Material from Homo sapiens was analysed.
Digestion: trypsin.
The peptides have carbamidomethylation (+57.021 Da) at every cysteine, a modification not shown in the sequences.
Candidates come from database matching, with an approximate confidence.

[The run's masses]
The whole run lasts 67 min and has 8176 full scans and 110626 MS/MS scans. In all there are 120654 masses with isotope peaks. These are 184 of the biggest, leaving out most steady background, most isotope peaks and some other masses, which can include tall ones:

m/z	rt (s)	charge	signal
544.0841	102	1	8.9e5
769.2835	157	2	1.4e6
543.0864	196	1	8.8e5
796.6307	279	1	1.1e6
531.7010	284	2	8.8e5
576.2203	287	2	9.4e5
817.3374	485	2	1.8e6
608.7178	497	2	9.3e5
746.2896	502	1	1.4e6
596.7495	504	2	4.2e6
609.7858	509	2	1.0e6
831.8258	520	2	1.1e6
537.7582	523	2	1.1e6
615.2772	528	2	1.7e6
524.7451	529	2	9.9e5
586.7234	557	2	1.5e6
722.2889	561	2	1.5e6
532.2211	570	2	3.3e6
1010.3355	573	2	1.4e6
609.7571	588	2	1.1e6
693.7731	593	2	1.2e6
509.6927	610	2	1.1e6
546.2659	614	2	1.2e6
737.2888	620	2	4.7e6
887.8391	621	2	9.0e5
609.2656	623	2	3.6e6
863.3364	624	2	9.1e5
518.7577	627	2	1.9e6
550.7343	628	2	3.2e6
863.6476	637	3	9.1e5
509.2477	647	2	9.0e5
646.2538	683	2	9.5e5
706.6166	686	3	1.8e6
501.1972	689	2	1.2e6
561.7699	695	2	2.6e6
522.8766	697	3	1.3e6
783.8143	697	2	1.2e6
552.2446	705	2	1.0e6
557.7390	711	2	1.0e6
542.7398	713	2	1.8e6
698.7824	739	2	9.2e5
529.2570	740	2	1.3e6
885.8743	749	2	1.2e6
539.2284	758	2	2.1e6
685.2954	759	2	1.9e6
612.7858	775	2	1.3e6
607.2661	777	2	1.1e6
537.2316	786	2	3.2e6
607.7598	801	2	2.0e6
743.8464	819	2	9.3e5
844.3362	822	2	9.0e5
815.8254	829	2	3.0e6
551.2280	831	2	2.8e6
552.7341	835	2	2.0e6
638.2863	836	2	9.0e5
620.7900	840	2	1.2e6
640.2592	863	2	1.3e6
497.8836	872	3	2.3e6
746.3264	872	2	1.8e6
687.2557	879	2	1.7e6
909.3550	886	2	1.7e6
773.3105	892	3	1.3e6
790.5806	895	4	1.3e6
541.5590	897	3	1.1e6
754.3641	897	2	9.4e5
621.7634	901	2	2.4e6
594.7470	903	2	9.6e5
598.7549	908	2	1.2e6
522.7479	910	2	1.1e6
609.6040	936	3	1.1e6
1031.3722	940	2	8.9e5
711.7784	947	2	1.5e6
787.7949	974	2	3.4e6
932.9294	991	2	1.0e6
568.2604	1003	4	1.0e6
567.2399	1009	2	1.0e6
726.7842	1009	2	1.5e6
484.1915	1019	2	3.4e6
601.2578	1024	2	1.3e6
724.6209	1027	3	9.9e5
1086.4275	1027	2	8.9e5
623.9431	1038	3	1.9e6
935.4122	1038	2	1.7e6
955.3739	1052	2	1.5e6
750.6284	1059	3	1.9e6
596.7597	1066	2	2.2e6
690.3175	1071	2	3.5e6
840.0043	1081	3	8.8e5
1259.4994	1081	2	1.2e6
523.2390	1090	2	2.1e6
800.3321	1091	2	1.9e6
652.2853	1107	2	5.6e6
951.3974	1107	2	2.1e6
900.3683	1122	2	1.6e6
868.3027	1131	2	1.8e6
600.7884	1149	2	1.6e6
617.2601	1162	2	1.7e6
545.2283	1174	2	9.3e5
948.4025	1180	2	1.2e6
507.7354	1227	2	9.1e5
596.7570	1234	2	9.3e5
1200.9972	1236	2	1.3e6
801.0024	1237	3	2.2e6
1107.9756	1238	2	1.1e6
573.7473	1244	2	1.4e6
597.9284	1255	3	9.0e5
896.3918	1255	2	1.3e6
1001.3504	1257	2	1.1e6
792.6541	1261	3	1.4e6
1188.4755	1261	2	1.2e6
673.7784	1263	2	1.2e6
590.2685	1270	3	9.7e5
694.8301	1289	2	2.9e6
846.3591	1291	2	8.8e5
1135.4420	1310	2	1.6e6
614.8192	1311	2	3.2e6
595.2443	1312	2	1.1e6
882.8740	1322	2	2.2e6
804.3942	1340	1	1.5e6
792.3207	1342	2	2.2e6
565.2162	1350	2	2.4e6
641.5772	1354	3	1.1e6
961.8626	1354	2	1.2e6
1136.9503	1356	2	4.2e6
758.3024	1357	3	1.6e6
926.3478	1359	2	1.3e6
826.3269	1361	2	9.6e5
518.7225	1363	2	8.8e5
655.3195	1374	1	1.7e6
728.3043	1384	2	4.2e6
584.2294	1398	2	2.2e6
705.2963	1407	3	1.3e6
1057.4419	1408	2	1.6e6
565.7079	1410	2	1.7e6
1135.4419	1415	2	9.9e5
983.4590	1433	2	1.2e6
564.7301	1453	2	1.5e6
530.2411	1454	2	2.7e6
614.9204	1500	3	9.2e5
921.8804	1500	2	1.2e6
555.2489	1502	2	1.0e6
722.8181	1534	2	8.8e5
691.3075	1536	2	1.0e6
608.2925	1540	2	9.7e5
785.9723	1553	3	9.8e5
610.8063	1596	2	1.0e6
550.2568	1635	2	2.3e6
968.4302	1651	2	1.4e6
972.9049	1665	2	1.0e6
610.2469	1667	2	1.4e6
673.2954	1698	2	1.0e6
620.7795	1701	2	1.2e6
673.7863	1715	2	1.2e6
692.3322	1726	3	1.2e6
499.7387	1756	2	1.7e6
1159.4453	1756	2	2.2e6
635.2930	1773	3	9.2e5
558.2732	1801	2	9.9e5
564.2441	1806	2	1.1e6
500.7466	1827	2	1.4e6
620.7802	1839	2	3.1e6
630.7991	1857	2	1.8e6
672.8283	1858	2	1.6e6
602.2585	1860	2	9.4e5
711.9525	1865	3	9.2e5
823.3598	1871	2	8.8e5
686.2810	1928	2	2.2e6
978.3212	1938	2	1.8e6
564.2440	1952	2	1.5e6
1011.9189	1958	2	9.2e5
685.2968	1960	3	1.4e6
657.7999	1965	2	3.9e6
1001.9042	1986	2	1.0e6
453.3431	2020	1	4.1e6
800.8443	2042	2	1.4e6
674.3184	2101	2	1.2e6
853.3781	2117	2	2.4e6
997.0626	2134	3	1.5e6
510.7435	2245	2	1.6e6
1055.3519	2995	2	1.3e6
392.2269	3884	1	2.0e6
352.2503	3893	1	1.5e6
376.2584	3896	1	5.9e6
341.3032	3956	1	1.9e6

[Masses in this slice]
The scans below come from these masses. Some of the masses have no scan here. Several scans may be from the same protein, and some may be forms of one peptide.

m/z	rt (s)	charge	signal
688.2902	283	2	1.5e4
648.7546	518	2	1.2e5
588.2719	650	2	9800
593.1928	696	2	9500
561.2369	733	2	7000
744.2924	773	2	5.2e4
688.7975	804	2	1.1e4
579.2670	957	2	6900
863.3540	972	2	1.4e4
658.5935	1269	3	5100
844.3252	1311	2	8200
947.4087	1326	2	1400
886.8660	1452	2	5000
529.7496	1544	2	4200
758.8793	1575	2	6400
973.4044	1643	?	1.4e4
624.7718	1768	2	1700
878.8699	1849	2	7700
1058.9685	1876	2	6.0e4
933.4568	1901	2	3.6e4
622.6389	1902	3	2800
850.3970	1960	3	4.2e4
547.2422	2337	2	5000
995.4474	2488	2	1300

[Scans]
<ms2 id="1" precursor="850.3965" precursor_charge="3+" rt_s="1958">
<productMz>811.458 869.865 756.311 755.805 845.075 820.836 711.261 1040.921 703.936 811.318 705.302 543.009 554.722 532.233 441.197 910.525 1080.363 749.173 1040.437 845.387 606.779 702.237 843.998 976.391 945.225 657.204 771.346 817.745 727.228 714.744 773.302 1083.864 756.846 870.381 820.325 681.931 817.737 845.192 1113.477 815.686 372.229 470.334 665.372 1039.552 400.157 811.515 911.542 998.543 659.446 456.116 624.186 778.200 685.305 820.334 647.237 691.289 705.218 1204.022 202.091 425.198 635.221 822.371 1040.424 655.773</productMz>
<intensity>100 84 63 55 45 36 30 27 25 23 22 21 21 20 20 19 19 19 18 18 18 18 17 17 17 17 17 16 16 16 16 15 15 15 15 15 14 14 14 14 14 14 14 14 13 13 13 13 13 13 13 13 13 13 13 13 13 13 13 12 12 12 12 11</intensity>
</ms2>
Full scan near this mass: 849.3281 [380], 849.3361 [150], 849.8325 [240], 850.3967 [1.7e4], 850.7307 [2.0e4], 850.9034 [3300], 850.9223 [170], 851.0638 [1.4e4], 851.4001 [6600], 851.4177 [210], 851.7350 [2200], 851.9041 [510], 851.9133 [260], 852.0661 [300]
Fragment assignments:
| m/z | ion |
|---|---|
| 470.33 | y4 |
| 811.46 | y7 |
| 910.53 | y8 |
| 1039.55 | y9 |
| 372.23 | b4 |
| 554.72 | b10²⁺ |
| 655.77 | b12²⁺ |
| 691.29 | b13²⁺ |
| 755.81 | b14²⁺ |
| 820.33 | b15²⁺ |
| 869.87 | b16²⁺ |
| 1040.42 | b19²⁺ |
| 606.78 | b12-H3PO4²⁺ |
| 771.35 | b15-H3PO4²⁺ |
| 811.32 | b15-H2O²⁺ |
| 817.74 | precursor-H3PO4³⁺ |
| 441.20 | internal-VPED |
| 756.31 | b14²⁺+i |
| 1040.92 | b19²⁺+i |
Proposed sequence: KVSGDSS(+79.97)HTETTAEEVPEDPLLK
Probability correct: 0.25
Close rivals: KVSGDS(+79.97)SHTETTAEEVPEDPLLK, probability 0.25; KVS(+79.97)GDSSHTETTAEEVPEDPLLK, probability 0.20; KVSGDSSHT(+79.97)ETTAEEVPEDPLLK, probability 0.10
The site of the modification is ambiguous.
Protein: BCL-6 corepressor (BCOR, Q6W2J9)

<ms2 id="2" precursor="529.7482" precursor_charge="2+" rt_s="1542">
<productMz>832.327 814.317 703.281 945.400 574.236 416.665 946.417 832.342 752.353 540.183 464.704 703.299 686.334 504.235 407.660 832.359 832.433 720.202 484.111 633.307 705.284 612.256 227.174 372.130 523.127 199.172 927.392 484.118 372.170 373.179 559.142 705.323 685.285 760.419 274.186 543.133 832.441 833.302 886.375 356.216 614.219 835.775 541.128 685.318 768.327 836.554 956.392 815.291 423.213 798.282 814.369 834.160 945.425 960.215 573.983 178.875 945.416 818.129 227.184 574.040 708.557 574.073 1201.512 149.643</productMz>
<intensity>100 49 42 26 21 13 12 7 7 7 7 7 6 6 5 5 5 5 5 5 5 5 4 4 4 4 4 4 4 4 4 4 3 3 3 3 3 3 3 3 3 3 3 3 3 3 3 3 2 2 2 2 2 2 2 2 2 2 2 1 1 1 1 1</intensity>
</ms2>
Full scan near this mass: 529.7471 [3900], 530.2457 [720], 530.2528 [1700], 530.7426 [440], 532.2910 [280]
Fragment assignments:
| m/z | ion |
|---|---|
| 274.19 | y2 |
| 574.24 | y4 |
| 703.28 | y5 |
| 832.33 | y6 |
| 416.67 | y6²⁺ |
| 945.40 | y7 |
| 227.17 | b2 |
| 356.22 | b3 |
| 814.32 | y6-H2O |
| 815.29 | y6-NH3 |
| 407.66 | y6-H2O²⁺ |
| 927.39 | y7-H2O |
| 559.14 | internal-EEY(+79.97)G |
Proposed sequence: LLEEY(+79.97)GVR
Probability correct: 0.99
Protein: Probable JmjC domain-containing histone demethylation protein 2C (JMJD1C, Q15652)

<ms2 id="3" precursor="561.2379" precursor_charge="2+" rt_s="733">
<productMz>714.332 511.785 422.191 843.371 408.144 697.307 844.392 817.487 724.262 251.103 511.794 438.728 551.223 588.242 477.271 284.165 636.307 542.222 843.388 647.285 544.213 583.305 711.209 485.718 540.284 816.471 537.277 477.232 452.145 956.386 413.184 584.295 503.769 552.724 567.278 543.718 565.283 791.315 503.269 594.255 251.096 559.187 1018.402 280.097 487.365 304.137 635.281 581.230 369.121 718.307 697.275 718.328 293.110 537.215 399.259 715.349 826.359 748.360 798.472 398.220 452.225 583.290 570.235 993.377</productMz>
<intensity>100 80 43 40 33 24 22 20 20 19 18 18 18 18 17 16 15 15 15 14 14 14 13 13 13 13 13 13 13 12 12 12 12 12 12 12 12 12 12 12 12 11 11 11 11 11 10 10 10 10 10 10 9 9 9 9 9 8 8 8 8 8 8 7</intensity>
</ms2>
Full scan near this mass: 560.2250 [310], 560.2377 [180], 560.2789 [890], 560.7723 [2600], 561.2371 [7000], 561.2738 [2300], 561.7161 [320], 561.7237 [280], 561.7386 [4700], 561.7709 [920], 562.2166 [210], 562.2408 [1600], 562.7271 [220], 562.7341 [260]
Fragment assignments:
| m/z | ion |
|---|---|
| 398.22 | y3 |
| 583.29 | y5 |
| 714.33 | y6 |
| 843.37 | y7 |
| 422.19 | y7²⁺ |
| 408.14 | b3 |
| 724.26 | b6 |
| 452.23 | y4-NH3 |
| 697.31 | y6-NH3 |
| 826.36 | y7-NH3 |
| 413.18 | y7-H2O²⁺ |
| 251.10 | a2 |
| 552.72 | precursor-NH3²⁺ |
Proposed sequence: DYEMNANHK
Probability correct: 0.98
Protein: SAFB-like transcription modulator (SLTM, Q9NWH9)

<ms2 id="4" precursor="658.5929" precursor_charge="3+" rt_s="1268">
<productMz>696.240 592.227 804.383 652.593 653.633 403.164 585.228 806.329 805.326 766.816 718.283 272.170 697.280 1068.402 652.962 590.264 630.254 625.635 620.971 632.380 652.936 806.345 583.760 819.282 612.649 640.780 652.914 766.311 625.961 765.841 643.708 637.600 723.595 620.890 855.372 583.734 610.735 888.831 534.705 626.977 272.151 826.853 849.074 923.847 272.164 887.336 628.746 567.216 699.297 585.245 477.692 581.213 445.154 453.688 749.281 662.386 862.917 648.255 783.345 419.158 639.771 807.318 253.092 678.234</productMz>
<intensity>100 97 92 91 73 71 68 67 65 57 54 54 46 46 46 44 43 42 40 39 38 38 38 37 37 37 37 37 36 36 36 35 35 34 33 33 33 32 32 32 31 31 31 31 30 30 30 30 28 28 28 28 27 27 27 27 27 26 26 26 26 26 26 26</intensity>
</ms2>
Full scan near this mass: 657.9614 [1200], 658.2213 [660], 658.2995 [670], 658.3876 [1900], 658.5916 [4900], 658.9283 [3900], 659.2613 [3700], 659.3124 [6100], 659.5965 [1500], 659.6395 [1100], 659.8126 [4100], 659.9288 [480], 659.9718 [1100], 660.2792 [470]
Fragment assignments:
| m/z | ion |
|---|---|
| 718.28 | y5 |
| 805.33 | y6 |
| 403.16 | y6²⁺ |
| 453.69 | y7²⁺ |
| 639.77 | y11²⁺ |
| 697.28 | y12²⁺ |
| 887.34 | y14²⁺ |
| 581.21 | b4 |
| 696.24 | b5 |
| 1068.40 | b9 |
| 534.71 | b9²⁺ |
| 585.23 | b10²⁺ |
| 628.75 | b11²⁺ |
| 678.23 | b5-H2O |
| 648.26 | b12-H2O²⁺ |
| 652.59 | precursor-H2O³⁺ |
| 652.91 | precursor-NH3³⁺ |
| 806.33 | y6+i |
Proposed sequence: SLY(+79.97)HDISGDTSGDY(+79.97)RK
Probability correct: 0.90
Protein: Annexin A11 (ANXA11, P50995)

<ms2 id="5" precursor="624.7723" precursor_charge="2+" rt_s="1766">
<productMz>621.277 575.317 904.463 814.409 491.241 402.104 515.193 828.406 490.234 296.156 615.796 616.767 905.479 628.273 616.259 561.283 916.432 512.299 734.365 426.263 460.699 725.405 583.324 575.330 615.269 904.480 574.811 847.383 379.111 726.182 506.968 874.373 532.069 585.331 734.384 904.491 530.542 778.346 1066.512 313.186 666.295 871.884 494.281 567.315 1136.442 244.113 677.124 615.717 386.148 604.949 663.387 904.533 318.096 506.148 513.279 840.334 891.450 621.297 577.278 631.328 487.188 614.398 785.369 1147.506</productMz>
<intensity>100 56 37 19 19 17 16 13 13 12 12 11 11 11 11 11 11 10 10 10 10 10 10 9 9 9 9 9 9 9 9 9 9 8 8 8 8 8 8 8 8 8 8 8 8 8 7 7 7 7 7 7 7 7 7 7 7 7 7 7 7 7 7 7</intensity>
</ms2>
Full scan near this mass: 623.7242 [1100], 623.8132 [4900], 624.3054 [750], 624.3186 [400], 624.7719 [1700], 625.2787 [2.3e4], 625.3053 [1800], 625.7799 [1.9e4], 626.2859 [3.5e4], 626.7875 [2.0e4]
Fragment assignments:
| m/z | ion |
|---|---|
| 490.23 | y5 |
| 621.28 | y6 |
| 734.37 | y7 |
| 904.46 | y9 |
| 1147.51 | y10 |
| 402.10 | b3 |
| 515.19 | b4 |
| 628.27 | b5 |
| 616.26 | precursor-NH3²⁺ |
Proposed sequence: TY(+79.97)GLIMGGSNR
Probability correct: 0.98
Protein: ATP-dependent RNA helicase DDX18 (DDX18, Q9NVP1)

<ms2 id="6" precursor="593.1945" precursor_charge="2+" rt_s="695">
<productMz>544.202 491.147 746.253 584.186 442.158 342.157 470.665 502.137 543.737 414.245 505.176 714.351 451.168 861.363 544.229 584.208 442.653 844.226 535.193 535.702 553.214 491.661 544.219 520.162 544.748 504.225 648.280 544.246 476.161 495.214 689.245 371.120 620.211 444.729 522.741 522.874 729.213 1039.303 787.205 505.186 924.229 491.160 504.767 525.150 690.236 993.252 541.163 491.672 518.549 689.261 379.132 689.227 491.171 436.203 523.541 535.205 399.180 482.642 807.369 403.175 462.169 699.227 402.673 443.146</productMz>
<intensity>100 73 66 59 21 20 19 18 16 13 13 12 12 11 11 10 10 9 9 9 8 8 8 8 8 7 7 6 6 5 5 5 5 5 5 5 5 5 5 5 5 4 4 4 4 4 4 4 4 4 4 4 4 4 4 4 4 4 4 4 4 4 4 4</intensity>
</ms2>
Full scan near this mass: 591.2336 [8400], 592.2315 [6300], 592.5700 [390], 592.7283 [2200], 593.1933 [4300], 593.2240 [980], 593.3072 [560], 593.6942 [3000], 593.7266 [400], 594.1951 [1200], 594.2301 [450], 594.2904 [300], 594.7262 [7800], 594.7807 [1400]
Fragment assignments:
| m/z | ion |
|---|---|
| 505.18 | y3 |
| 620.21 | y4 |
| 787.21 | y5 |
| 844.23 | y6 |
| 491.15 | y7²⁺ |
| 342.16 | b3 |
| 399.18 | b4 |
| 924.23 | b7 |
| 689.23 | y5-H3PO4 |
| 746.25 | y6-H3PO4 |
| 442.16 | y7-H3PO4²⁺ |
| 482.64 | y7-NH3²⁺ |
| 470.67 | y8-H3PO4²⁺ |
| 993.25 | b8-H2O |
| 544.20 | precursor-H3PO4²⁺ |
| 584.19 | precursor-H2O²⁺ |
Proposed sequence: FGHGS(+79.97)DY(+79.97)SR
Probability correct: 0.98
Protein: SAFB-like transcription modulator (SLTM, Q9NWH9)

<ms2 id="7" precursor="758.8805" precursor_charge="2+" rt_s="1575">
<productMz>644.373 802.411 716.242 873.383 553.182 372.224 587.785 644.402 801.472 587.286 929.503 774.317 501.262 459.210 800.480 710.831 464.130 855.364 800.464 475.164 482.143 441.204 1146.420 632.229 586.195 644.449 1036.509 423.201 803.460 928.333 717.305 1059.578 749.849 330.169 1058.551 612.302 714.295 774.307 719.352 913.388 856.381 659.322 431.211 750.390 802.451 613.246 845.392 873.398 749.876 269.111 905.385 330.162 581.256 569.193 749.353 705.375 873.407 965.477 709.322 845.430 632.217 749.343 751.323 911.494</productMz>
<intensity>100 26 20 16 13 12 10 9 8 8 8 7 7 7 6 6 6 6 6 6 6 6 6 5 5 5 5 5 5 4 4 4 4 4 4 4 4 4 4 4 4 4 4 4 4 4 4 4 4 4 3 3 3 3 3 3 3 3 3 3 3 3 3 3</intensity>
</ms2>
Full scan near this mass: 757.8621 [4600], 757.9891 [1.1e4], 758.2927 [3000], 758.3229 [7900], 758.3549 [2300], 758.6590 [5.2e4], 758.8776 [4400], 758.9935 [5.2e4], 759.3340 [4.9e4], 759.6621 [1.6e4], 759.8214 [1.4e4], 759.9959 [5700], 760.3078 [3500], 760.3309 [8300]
Fragment assignments:
| m/z | ion |
|---|---|
| 644.37 | y6 |
| 372.22 | y7²⁺ |
| 800.46 | y8 |
| 929.50 | y9 |
| 1058.55 | y10 |
| 330.17 | b3 |
| 459.21 | b4 |
| 774.32 | b7 |
| 873.38 | b8 |
| 911.49 | y9-H2O |
| 441.20 | b4-H2O |
| 855.36 | b8-H2O |
| 431.21 | a4 |
| 845.39 | a8 |
| 749.88 | precursor-H2O²⁺ |
Proposed sequence: LESEEEGVPSTAIR
Probability correct: 0.90
Protein: Cyclin-dependent kinase 1 (CDK1, P06493)

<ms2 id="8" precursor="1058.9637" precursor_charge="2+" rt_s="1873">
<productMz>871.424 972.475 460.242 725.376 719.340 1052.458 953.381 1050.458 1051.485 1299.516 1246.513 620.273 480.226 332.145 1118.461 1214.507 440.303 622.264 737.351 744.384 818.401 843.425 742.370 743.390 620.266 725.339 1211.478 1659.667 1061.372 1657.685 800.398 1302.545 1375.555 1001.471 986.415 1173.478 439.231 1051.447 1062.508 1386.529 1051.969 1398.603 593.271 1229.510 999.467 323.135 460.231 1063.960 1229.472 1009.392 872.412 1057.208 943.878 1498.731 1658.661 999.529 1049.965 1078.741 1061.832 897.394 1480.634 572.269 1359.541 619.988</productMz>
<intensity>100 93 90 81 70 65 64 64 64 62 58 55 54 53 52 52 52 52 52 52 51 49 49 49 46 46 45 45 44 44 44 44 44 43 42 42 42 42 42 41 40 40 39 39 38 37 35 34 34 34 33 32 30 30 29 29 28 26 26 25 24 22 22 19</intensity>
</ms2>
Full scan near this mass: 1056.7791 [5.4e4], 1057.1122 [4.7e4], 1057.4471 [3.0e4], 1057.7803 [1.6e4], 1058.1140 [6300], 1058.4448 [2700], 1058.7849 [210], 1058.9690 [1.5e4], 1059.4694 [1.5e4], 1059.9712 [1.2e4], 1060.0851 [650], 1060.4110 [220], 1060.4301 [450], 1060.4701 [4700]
Fragment assignments:
| m/z | ion |
|---|---|
| 460.24 | y4 |
| 620.27 | y5 |
| 719.34 | y6 |
| 818.40 | y7 |
| 1118.46 | y9 |
| 1246.51 | y10 |
| 1375.56 | y11 |
| 572.27 | b6 |
| 742.37 | b8 |
| 871.42 | b9 |
| 999.47 | b10 |
| 1299.52 | b12 |
| 1398.60 | b13 |
| 1657.69 | b15 |
| 800.40 | y7-H2O |
| 1229.47 | y10-NH3 |
| 439.23 | b5-H2O |
| 725.34 | b8-NH3 |
| 1480.63 | b14-NH3 |
| 843.43 | a9 |
| 1049.97 | precursor-H2O²⁺ |
| 1050.46 | precursor-NH3²⁺ |
Proposed sequence: ANATVDGLEQGY(+79.97)VVCPSEK
Probability correct: 0.90
Protein: ATP-dependent RNA helicase DDX18 (DDX18, Q9NVP1)

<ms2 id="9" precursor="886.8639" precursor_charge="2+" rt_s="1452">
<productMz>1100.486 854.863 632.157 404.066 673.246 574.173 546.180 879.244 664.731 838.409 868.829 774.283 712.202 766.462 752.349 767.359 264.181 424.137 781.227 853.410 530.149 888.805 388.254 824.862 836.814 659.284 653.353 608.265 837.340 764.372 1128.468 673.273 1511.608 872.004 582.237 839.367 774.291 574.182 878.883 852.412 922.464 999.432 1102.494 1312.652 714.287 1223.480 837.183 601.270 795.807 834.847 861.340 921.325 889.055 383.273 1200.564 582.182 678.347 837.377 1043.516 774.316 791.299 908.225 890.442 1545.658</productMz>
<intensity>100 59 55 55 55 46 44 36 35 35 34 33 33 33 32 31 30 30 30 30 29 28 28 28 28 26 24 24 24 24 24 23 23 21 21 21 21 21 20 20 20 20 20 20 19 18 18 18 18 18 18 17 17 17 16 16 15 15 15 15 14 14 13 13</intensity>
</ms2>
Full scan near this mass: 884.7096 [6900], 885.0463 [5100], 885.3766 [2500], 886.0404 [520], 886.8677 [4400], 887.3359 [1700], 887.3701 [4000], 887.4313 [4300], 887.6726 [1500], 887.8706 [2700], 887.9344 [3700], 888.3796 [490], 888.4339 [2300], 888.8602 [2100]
Fragment assignments:
| m/z | ion |
|---|---|
| 678.35 | y6 |
| 852.41 | y8 |
| 999.43 | y9 |
| 1100.49 | y10 |
| 1312.65 | y12 |
| 404.07 | b2 |
| 574.17 | b4 |
| 673.25 | b5 |
| 774.29 | b6 |
| 921.33 | b7 |
| 1511.61 | b13 |
| 546.18 | a4 |
| 854.86 | precursor-CH4SO²⁺ |
Proposed sequence: CY(+79.97)GIVTM(+15.99)SSSTEVSR
Probability correct: 0.99
Protein: SAFB-like transcription modulator (SLTM, Q9NWH9)

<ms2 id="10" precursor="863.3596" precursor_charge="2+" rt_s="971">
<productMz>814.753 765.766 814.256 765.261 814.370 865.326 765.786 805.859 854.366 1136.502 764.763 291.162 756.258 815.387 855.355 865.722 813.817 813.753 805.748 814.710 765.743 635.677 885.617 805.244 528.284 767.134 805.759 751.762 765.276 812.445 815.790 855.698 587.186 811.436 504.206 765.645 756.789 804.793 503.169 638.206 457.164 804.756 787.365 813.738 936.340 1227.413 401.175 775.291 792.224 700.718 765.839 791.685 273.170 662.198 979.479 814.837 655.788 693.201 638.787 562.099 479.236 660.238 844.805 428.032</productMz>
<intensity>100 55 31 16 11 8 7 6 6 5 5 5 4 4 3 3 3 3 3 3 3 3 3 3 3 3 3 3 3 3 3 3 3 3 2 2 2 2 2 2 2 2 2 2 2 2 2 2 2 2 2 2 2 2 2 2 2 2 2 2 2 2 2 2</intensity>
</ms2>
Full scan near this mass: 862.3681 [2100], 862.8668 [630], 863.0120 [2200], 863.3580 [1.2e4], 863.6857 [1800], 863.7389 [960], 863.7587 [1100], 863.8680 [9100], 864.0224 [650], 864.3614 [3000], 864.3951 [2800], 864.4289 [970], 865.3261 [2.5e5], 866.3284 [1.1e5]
Fragment assignments:
| m/z | ion |
|---|---|
| 528.28 | y5 |
| 811.44 | y8 |
| 1136.50 | y11 |
| 655.79 | y13²⁺ |
| 503.17 | b5 |
| 814.37 | precursor-H3PO4²⁺ |
| 812.45 | y8+i |
Proposed sequence: QDDGSSSAS(+79.97)PSVQGAPR
Probability correct: 0.75
Close rivals: QDDGSSS(+79.97)ASPSVQGAPR, probability 0.15
The site of the modification is ambiguous.
Protein: WAS protein family homolog 6 (WASH6P, Q9NQA3)

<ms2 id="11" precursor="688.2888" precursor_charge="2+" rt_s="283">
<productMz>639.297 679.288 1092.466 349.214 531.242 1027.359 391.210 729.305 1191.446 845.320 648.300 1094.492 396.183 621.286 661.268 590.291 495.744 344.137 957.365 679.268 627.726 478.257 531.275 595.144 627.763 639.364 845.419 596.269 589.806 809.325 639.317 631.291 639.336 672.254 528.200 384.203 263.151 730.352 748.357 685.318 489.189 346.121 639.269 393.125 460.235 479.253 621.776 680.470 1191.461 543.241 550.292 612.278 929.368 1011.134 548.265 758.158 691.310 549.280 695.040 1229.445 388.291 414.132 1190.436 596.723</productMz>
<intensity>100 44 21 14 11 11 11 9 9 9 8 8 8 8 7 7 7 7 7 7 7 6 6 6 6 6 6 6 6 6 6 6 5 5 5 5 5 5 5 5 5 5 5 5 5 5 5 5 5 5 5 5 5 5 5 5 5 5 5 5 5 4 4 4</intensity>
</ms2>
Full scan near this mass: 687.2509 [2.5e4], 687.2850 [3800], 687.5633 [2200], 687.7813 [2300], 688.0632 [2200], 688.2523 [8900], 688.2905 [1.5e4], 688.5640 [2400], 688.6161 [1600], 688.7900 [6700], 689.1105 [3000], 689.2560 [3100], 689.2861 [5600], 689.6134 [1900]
Fragment assignments:
| m/z | ion |
|---|---|
| 349.21 | y3 |
| 478.26 | y4 |
| 549.28 | y5 |
| 845.32 | y7 |
| 1190.44 | y10 |
| 531.24 | b5 |
| 1027.36 | b9 |
| 1229.45 | b11 |
| 460.24 | y4-H2O |
| 531.28 | y5-H2O |
| 1092.47 | y10-H3PO4 |
| 729.31 | b7-H3PO4 |
| 929.37 | b9-H3PO4 |
| 639.30 | precursor-H3PO4²⁺ |
| 679.29 | precursor-H2O²⁺ |
| 346.12 | internal-SEE |
Proposed sequence: GKSEEES(+79.97)AETTK
Probability correct: 0.90
Protein: ATP-dependent RNA helicase DDX18 (DDX18, Q9NVP1)

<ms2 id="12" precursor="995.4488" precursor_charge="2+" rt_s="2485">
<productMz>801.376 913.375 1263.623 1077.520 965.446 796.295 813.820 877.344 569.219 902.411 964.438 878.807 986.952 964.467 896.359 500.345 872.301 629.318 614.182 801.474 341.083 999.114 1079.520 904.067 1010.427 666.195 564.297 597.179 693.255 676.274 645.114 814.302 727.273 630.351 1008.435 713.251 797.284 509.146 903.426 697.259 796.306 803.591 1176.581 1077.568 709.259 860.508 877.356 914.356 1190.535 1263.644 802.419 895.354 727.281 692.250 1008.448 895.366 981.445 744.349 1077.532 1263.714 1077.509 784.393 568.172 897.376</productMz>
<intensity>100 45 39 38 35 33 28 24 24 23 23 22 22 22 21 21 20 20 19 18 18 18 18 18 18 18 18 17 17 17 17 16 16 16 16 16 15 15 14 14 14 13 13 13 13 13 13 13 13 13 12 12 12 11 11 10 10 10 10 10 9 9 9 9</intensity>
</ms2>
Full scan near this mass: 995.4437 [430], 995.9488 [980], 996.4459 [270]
Fragment assignments:
| m/z | ion |
|---|---|
| 629.32 | y5 |
| 744.35 | y6 |
| 801.38 | y7 |
| 964.44 | y8 |
| 1077.52 | y9 |
| 1176.58 | y10 |
| 1263.62 | y11 |
| 902.41 | y15²⁺ |
| 614.18 | b5 |
| 727.27 | b6 |
| 814.30 | b7 |
| 913.38 | b8 |
| 509.15 | b4-H2O |
| 709.26 | b6-H2O |
| 796.30 | b7-H2O |
| 895.35 | b8-H2O |
| 1008.45 | b9-H2O |
| 986.95 | precursor-NH3²⁺ |
Proposed sequence: EGPY(+79.97)SISVLYGDEEVPR
Probability correct: 0.99
Protein: Filamin-A (FLNA, P21333)

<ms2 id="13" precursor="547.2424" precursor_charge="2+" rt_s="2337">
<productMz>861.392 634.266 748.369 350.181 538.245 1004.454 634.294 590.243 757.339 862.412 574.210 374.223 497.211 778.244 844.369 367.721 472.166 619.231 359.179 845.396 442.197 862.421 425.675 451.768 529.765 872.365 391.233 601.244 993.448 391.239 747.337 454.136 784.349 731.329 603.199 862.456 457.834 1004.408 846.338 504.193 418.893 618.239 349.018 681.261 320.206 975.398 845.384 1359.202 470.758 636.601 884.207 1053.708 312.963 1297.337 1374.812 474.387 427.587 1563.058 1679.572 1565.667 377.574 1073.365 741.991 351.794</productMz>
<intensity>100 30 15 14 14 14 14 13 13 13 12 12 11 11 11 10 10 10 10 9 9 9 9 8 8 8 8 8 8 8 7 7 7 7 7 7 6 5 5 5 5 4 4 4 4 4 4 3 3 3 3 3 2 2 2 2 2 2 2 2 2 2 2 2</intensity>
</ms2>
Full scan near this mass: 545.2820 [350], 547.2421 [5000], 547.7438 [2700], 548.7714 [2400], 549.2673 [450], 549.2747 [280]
Fragment assignments:
| m/z | ion |
|---|---|
| 391.23 | y3 |
| 634.27 | y4 |
| 747.34 | y5 |
| 861.39 | y6 |
| 844.37 | y6-NH3 |
| 975.40 | y7-NH3 |
| 538.25 | precursor-H2O²⁺ |
| 504.19 | internal-IY(+79.97)F |
| 601.24 | internal-IY(+79.97)FP |
Proposed sequence: TMNIY(+79.97)FPK
Probability correct: 0.99
Protein: Phospholipase A-2-activating protein (PLAA, Q9Y263)

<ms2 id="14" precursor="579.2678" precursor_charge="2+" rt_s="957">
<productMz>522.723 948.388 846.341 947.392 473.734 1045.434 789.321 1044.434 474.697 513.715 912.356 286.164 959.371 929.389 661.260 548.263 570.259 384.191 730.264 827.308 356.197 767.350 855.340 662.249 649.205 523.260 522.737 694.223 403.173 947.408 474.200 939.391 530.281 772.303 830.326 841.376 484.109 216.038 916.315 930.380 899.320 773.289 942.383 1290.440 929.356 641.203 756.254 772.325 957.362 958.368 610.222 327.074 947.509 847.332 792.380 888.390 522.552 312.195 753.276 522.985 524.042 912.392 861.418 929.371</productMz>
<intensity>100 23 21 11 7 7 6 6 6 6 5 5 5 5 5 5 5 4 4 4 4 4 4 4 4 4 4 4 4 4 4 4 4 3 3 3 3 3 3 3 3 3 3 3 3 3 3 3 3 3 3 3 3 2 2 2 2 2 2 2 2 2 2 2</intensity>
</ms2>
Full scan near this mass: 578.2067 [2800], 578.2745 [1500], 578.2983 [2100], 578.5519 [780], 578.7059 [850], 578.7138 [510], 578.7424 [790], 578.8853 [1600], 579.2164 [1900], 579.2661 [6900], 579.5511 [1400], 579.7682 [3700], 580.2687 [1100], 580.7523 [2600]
Fragment assignments:
| m/z | ion |
|---|---|
| 661.26 | y5 |
| 789.32 | y6 |
| 846.34 | y7 |
| 947.39 | y8 |
| 474.20 | y8²⁺ |
| 1044.43 | y9 |
| 522.72 | y9²⁺ |
| 312.20 | b3 |
| 772.30 | y6-NH3 |
| 929.37 | y8-H2O |
| 513.72 | y9-H2O²⁺ |
| 530.28 | precursor-H3PO4²⁺ |
| 570.26 | precursor-H2O²⁺ |
| 384.19 | internal-PTGQ |
| 1045.43 | y9+i |
Proposed sequence: IPTGQEY(+79.97)AAK
Probability correct: 0.99
Protein: Calcium/calmodulin-dependent protein kinase type II subunit delta (CAMK2D, Q13557)

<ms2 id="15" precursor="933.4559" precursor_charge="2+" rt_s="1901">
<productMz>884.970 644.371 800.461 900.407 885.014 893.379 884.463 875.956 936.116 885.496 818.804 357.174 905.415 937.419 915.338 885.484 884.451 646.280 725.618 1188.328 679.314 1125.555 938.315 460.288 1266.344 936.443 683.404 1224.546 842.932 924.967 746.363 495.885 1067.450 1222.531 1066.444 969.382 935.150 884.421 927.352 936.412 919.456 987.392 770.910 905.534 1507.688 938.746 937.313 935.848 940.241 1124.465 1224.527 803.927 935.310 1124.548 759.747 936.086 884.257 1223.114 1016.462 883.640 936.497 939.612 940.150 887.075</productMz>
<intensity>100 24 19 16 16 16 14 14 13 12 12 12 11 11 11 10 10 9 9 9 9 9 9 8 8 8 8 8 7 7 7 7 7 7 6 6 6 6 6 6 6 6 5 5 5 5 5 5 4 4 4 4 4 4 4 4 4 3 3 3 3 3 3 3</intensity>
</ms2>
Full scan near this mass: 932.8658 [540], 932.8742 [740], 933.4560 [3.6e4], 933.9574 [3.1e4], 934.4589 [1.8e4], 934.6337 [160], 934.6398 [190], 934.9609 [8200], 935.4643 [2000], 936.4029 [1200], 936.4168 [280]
Compared with scan 7, this peptide measures about 349.15 Da heavier. The peaks in common include scan 7's y6 and y8. Shifted by that mass: that scan's b3 to 679.31 (b5 here), b8 to 1222.53 (b10 here).
Fragment assignments:
| m/z | ion |
|---|---|
| 460.29 | y4 |
| 644.37 | y6 |
| 800.46 | y8 |
| 679.31 | b5 |
| 1066.44 | b8 |
| 1222.53 | b10 |
| 1124.55 | b10-H3PO4 |
| 884.46 | precursor-H3PO4²⁺ |
| 1067.45 | b8+i |
Proposed sequence: IRLES(+79.97)EEEGVPSTAIR
Probability correct: 0.90
Protein: Cyclin-dependent kinase 1 (CDK1, P06493)

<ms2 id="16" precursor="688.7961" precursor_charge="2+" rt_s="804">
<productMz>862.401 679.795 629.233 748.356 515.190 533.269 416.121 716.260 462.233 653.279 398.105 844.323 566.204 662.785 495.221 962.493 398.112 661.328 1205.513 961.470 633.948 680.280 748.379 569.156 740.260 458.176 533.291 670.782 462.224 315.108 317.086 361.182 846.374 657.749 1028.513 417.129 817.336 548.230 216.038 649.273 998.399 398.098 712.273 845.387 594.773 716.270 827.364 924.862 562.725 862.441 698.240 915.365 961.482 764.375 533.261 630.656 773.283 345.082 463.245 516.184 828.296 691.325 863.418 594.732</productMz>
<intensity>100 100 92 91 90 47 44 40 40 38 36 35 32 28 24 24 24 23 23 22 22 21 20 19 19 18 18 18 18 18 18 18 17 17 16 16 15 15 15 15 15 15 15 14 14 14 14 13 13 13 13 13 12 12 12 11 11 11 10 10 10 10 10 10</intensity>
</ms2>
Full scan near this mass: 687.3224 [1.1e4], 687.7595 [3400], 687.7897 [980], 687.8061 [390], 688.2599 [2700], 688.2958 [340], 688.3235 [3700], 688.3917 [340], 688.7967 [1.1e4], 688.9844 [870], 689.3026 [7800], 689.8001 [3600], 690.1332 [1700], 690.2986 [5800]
Fragment assignments:
| m/z | ion |
|---|---|
| 361.18 | y3 |
| 462.23 | y4 |
| 533.27 | y5 |
| 661.33 | y6 |
| 748.36 | y7 |
| 862.40 | y8 |
| 961.47 | y9 |
| 653.28 | y11²⁺ |
| 416.12 | b3 |
| 515.19 | b4 |
| 629.23 | b5 |
| 716.26 | b6 |
| 844.32 | b7 |
| 915.37 | b8 |
| 845.39 | y8-NH3 |
| 398.11 | b3-H2O |
| 998.40 | b9-H2O |
| 679.80 | precursor-H2O²⁺ |
| 680.28 | precursor-NH3²⁺ |
| 345.08 | internal-TY(+79.97) |
Proposed sequence: ATY(+79.97)VNSQATGER
Probability correct: 0.99
Protein: Probable JmjC domain-containing histone demethylation protein 2C (JMJD1C, Q15652)

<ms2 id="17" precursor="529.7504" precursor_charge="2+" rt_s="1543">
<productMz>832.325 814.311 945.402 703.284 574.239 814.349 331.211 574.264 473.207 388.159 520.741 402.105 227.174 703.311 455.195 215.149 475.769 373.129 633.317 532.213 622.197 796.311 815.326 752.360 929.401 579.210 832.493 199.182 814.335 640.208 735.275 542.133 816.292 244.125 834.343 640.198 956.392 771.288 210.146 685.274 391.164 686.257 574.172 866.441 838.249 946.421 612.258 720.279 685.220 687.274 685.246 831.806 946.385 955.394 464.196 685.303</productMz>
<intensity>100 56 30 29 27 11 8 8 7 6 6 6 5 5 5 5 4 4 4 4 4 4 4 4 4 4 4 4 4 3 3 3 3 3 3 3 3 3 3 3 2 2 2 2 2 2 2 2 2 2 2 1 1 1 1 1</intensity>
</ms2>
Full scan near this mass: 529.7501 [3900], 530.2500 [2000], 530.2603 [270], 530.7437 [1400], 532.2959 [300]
The same precursor as scan 2 and at about the same time. The peaks in common include that scan's b2, y4, y5, y6 and y7.
Fragment assignments:
| m/z | ion |
|---|---|
| 331.21 | y3 |
| 574.24 | y4 |
| 703.28 | y5 |
| 832.33 | y6 |
| 945.40 | y7 |
| 473.21 | y7²⁺ |
| 227.17 | b2 |
| 685.27 | y5-H2O |
| 686.26 | y5-NH3 |
| 814.31 | y6-H2O |
| 464.20 | y7-H2O²⁺ |
| 199.18 | a2 |
| 520.74 | precursor-H2O²⁺ |
Proposed sequence: LLEEY(+79.97)GVR
Probability correct: 0.99
Protein: Probable JmjC domain-containing histone demethylation protein 2C (JMJD1C, Q15652)

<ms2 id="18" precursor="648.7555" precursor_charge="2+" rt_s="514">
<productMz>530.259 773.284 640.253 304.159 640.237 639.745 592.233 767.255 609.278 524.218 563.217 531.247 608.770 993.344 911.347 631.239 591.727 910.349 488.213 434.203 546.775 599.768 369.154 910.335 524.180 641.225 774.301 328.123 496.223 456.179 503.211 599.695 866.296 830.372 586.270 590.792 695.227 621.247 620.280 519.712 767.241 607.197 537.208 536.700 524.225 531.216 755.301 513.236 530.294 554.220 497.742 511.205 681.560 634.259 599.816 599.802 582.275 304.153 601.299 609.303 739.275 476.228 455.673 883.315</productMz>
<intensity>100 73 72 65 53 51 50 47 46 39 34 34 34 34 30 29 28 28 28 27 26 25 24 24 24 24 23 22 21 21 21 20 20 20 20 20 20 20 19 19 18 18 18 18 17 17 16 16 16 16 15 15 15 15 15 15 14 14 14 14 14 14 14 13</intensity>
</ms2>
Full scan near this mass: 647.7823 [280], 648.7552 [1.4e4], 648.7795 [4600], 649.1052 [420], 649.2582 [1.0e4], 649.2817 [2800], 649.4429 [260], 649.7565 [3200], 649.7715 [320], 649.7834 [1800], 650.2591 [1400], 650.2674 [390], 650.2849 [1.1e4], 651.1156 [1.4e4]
Fragment assignments:
| m/z | ion |
|---|---|
| 304.16 | y2 |
| 530.26 | y4 |
| 773.28 | y5 |
| 910.35 | y6 |
| 455.67 | y6²⁺ |
| 519.71 | y7²⁺ |
| 563.22 | y8²⁺ |
| 591.73 | y9²⁺ |
| 524.22 | b6 |
| 767.26 | b7 |
| 993.34 | b9 |
| 513.24 | y4-NH3 |
| 554.22 | y8-H2O²⁺ |
| 369.15 | b5-H2O |
| 496.22 | a6 |
| 599.77 | precursor-H3PO4²⁺ |
| 639.75 | precursor-H2O²⁺ |
| 640.24 | precursor-NH3²⁺ |
| 911.35 | y6+i |
Proposed sequence: GGGSQHY(+79.97)PEER
Probability correct: 0.99
Protein: SAFB-like transcription modulator (SLTM, Q9NWH9)

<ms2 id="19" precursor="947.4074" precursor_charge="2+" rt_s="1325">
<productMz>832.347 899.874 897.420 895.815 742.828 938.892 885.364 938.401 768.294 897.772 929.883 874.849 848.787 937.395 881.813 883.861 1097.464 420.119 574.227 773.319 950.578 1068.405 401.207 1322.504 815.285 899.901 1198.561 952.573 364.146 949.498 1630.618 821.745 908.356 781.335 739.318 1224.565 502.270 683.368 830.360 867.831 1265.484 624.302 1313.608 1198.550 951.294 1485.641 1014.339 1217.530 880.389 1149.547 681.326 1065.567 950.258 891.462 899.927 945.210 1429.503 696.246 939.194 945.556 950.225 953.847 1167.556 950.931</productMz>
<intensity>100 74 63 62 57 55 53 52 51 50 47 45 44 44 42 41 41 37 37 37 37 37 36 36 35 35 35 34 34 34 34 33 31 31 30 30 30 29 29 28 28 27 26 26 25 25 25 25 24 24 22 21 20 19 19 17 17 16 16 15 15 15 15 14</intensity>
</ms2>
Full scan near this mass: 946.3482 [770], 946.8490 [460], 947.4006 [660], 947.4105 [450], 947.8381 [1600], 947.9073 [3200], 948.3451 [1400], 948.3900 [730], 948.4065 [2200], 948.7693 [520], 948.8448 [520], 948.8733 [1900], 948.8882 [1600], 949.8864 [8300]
Fragment assignments:
| m/z | ion |
|---|---|
| 1198.56 | y11 |
| 1313.61 | y12 |
| 696.25 | b5 |
| 1068.41 | b9 |
| 938.40 | precursor-H2O²⁺ |
| 938.89 | precursor-NH3²⁺ |
Proposed sequence: SLY(+79.97)HDISGDTSGDYRK
Probability correct: 0.30
Close rivals: S(+79.97)LYHDISGDTSGDYRK, probability 0.25
The site of the modification is ambiguous.
Protein: Annexin A11 (ANXA11, P50995), if the peptide is right

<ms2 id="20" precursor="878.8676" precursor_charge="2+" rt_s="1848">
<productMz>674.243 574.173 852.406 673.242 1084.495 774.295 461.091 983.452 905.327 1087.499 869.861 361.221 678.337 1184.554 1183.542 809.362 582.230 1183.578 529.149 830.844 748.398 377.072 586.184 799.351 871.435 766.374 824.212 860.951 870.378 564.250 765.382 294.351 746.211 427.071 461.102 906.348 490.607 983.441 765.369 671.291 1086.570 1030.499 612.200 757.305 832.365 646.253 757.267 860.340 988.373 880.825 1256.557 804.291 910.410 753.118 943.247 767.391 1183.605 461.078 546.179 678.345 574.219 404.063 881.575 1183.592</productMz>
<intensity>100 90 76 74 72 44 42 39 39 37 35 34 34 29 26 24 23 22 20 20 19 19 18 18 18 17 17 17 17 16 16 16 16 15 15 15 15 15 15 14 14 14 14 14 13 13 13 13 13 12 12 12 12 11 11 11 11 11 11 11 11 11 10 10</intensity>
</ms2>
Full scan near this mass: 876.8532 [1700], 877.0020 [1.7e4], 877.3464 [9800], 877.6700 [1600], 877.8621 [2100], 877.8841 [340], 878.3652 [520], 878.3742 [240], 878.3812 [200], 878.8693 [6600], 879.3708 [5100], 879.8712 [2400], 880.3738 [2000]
Relative to scan 9, this peptide measures about 15.99 Da lighter. The peaks in common include that scan's b2, b4, b5, b6, y6 and y8. Moved by the same mass: that scan's b7 to 905.33, y9 to 983.44, y10 to 1084.50.
Fragment assignments:
| m/z | ion |
|---|---|
| 361.22 | y3 |
| 678.35 | y6 |
| 765.37 | y7 |
| 852.41 | y8 |
| 983.44 | y9 |
| 1084.50 | y10 |
| 1183.58 | y11 |
| 404.06 | b2 |
| 461.09 | b3 |
| 574.17 | b4 |
| 673.24 | b5 |
| 774.30 | b6 |
| 905.33 | b7 |
| 546.18 | a4 |
| 869.86 | precursor-H2O²⁺ |
Proposed sequence: CY(+79.97)GIVTMSSSTEVSR
Probability correct: 0.99
Protein: SAFB-like transcription modulator (SLTM, Q9NWH9)

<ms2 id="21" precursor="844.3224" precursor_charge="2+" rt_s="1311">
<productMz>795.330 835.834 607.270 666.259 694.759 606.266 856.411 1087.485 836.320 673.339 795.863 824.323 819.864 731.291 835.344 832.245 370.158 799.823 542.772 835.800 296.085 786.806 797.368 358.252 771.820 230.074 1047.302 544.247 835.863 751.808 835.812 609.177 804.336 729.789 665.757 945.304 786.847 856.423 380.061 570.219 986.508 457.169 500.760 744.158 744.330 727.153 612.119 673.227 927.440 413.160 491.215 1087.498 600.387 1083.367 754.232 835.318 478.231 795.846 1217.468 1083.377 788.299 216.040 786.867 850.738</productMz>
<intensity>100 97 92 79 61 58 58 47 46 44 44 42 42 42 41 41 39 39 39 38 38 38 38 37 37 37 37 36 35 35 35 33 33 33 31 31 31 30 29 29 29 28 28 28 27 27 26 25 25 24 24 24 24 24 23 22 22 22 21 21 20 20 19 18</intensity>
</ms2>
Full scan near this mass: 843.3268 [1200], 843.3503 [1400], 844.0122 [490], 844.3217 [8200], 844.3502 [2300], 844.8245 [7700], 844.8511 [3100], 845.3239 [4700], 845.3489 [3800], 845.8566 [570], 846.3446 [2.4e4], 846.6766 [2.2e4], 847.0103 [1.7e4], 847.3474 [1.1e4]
Fragment assignments:
| m/z | ion |
|---|---|
| 606.27 | y5 |
| 856.41 | y7 |
| 927.44 | y8 |
| 1087.49 | y9 |
| 544.25 | y9²⁺ |
| 665.76 | y10²⁺ |
| 729.79 | y12²⁺ |
| 786.81 | y13²⁺ |
| 230.07 | b2 |
| 832.25 | b7 |
| 945.30 | b8 |
| 744.16 | b6-NH3 |
| 795.33 | precursor-H3PO4²⁺ |
| 835.32 | precursor-H2O²⁺ |
| 835.81 | precursor-NH3²⁺ |
| 836.32 | precursor-NH3²⁺+i |
Proposed sequence: DNAGY(+79.97)CALHEACAR
Probability correct: 0.99
Protein: BCL-6 corepressor (BCOR, Q6W2J9)

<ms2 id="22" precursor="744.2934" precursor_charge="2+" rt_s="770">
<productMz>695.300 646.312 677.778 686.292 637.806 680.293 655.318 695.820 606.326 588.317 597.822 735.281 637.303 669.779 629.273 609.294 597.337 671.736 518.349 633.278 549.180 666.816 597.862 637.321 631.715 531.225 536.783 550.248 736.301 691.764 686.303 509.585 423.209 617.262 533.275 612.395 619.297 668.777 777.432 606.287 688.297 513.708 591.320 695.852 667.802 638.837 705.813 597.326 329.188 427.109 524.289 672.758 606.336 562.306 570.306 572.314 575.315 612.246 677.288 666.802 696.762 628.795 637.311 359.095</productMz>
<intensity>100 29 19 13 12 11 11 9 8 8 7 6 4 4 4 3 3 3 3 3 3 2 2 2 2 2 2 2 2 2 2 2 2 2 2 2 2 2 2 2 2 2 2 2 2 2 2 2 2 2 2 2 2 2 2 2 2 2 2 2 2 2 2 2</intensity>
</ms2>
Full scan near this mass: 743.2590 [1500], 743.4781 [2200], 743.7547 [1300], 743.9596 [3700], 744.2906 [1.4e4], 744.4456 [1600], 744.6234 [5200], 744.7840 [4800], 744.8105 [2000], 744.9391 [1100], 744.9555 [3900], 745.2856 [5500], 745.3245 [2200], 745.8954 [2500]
Fragment assignments: none
Proposed sequence: unidentified

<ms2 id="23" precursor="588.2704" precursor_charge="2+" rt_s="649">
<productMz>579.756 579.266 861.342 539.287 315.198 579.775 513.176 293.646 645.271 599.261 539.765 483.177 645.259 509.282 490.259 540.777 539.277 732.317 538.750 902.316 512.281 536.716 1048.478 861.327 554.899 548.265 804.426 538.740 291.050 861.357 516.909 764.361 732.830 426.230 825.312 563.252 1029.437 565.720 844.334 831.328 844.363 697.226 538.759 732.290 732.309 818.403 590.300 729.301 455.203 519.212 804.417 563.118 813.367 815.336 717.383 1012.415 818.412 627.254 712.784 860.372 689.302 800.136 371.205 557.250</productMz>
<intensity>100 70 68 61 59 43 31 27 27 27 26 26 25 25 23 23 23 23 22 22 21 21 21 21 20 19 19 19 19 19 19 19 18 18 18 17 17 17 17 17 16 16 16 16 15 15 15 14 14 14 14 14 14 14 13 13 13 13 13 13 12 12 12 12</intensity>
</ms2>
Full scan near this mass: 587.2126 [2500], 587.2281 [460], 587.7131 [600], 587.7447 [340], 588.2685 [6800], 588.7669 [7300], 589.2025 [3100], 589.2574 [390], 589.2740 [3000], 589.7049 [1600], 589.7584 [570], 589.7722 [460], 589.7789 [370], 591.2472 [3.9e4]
Fragment assignments:
| m/z | ion |
|---|---|
| 315.20 | y3 |
| 717.38 | y7 |
| 804.42 | y8 |
| 645.26 | b5 |
| 732.29 | b6 |
| 861.34 | b7 |
| 1029.44 | b9 |
| 426.23 | y4-H2O |
| 627.25 | b5-H2O |
| 1012.42 | b9-NH3 |
| 539.29 | precursor-H3PO4²⁺ |
| 579.27 | precursor-H2O²⁺ |
| 579.76 | precursor-NH3²⁺ |
Proposed sequence: KY(+79.97)SSVSEPAK
Probability correct: 0.99
Protein: Phospholipase A-2-activating protein (PLAA, Q9Y263)

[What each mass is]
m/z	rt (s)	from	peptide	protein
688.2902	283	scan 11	GKSEEES(+79.97)AETTK	DDX18
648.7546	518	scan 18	GGGSQHY(+79.97)PEER	SLTM
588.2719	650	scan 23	KY(+79.97)SSVSEPAK	PLAA
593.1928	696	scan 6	FGHGS(+79.97)DY(+79.97)SR	SLTM
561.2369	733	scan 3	DYEMNANHK	SLTM
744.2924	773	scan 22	not assigned	-
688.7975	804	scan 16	ATY(+79.97)VNSQATGER	JMJD1C
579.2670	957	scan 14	IPTGQEY(+79.97)AAK	CAMK2D
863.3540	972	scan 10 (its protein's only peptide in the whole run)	QDDGSSSAS(+79.97)PSVQGAPR (site uncertain)	WASH6P (rests on one peptide)
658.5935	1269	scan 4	SLY(+79.97)HDISGDTSGDY(+79.97)RK	ANXA11
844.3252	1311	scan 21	DNAGY(+79.97)CALHEACAR	BCOR
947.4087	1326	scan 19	SLY(+79.97)HDISGDTSGDYRK (only a guess)	ANXA11, if the peptide is right
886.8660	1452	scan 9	CY(+79.97)GIVTM(+15.99)SSSTEVSR	SLTM
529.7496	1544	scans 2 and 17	LLEEY(+79.97)GVR	JMJD1C
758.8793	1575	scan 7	LESEEEGVPSTAIR	CDK1
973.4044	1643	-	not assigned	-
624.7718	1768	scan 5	TY(+79.97)GLIMGGSNR	DDX18
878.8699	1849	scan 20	CY(+79.97)GIVTMSSSTEVSR	SLTM
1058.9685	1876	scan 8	ANATVDGLEQGY(+79.97)VVCPSEK	DDX18
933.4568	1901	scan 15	IRLES(+79.97)EEEGVPSTAIR	CDK1
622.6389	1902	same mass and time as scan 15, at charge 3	IRLES(+79.97)EEEGVPSTAIR	CDK1
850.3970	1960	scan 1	KVSGDSS(+79.97)HTETTAEEVPEDPLLK (site uncertain)	BCOR
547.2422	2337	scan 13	TMNIY(+79.97)FPK	PLAA
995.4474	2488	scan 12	EGPY(+79.97)SISVLYGDEEVPR	FLNA

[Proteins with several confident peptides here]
- Scans 1 and 21: 2 peptides of BCL-6 corepressor (BCOR, Q6W2J9). These scans cover residues 1137-1159 and 1494-1507 of its 1755 residues.
- Scans 2, 16 and 17: 2 peptides of Probable JmjC domain-containing histone demethylation protein 2C (JMJD1C, Q15652). These scans cover residues 660-671 and 2439-2446 of its 2540 residues.
- Scans 3, 6, 9, 18 and 20: 4 peptides of SAFB-like transcription modulator (SLTM, Q9NWH9). These scans cover residues 296-304, 426-440, 755-763 and 941-951 of its 1034 residues.
- Scans 5, 8 and 11: 3 peptides of ATP-dependent RNA helicase DDX18 (DDX18, Q9NVP1). These scans cover residues 134-145, 281-291 and 393-411 of its 670 residues.
- Scans 7 and 15: 2 peptides of Cyclin-dependent kinase 1 (CDK1, P06493). These scans cover residues 35-50 of its 297 residues.
- Scans 13 and 23: 2 peptides of Phospholipase A-2-activating protein (PLAA, Q9Y263). These scans cover residues 530-537 and 774-783 of its 795 residues.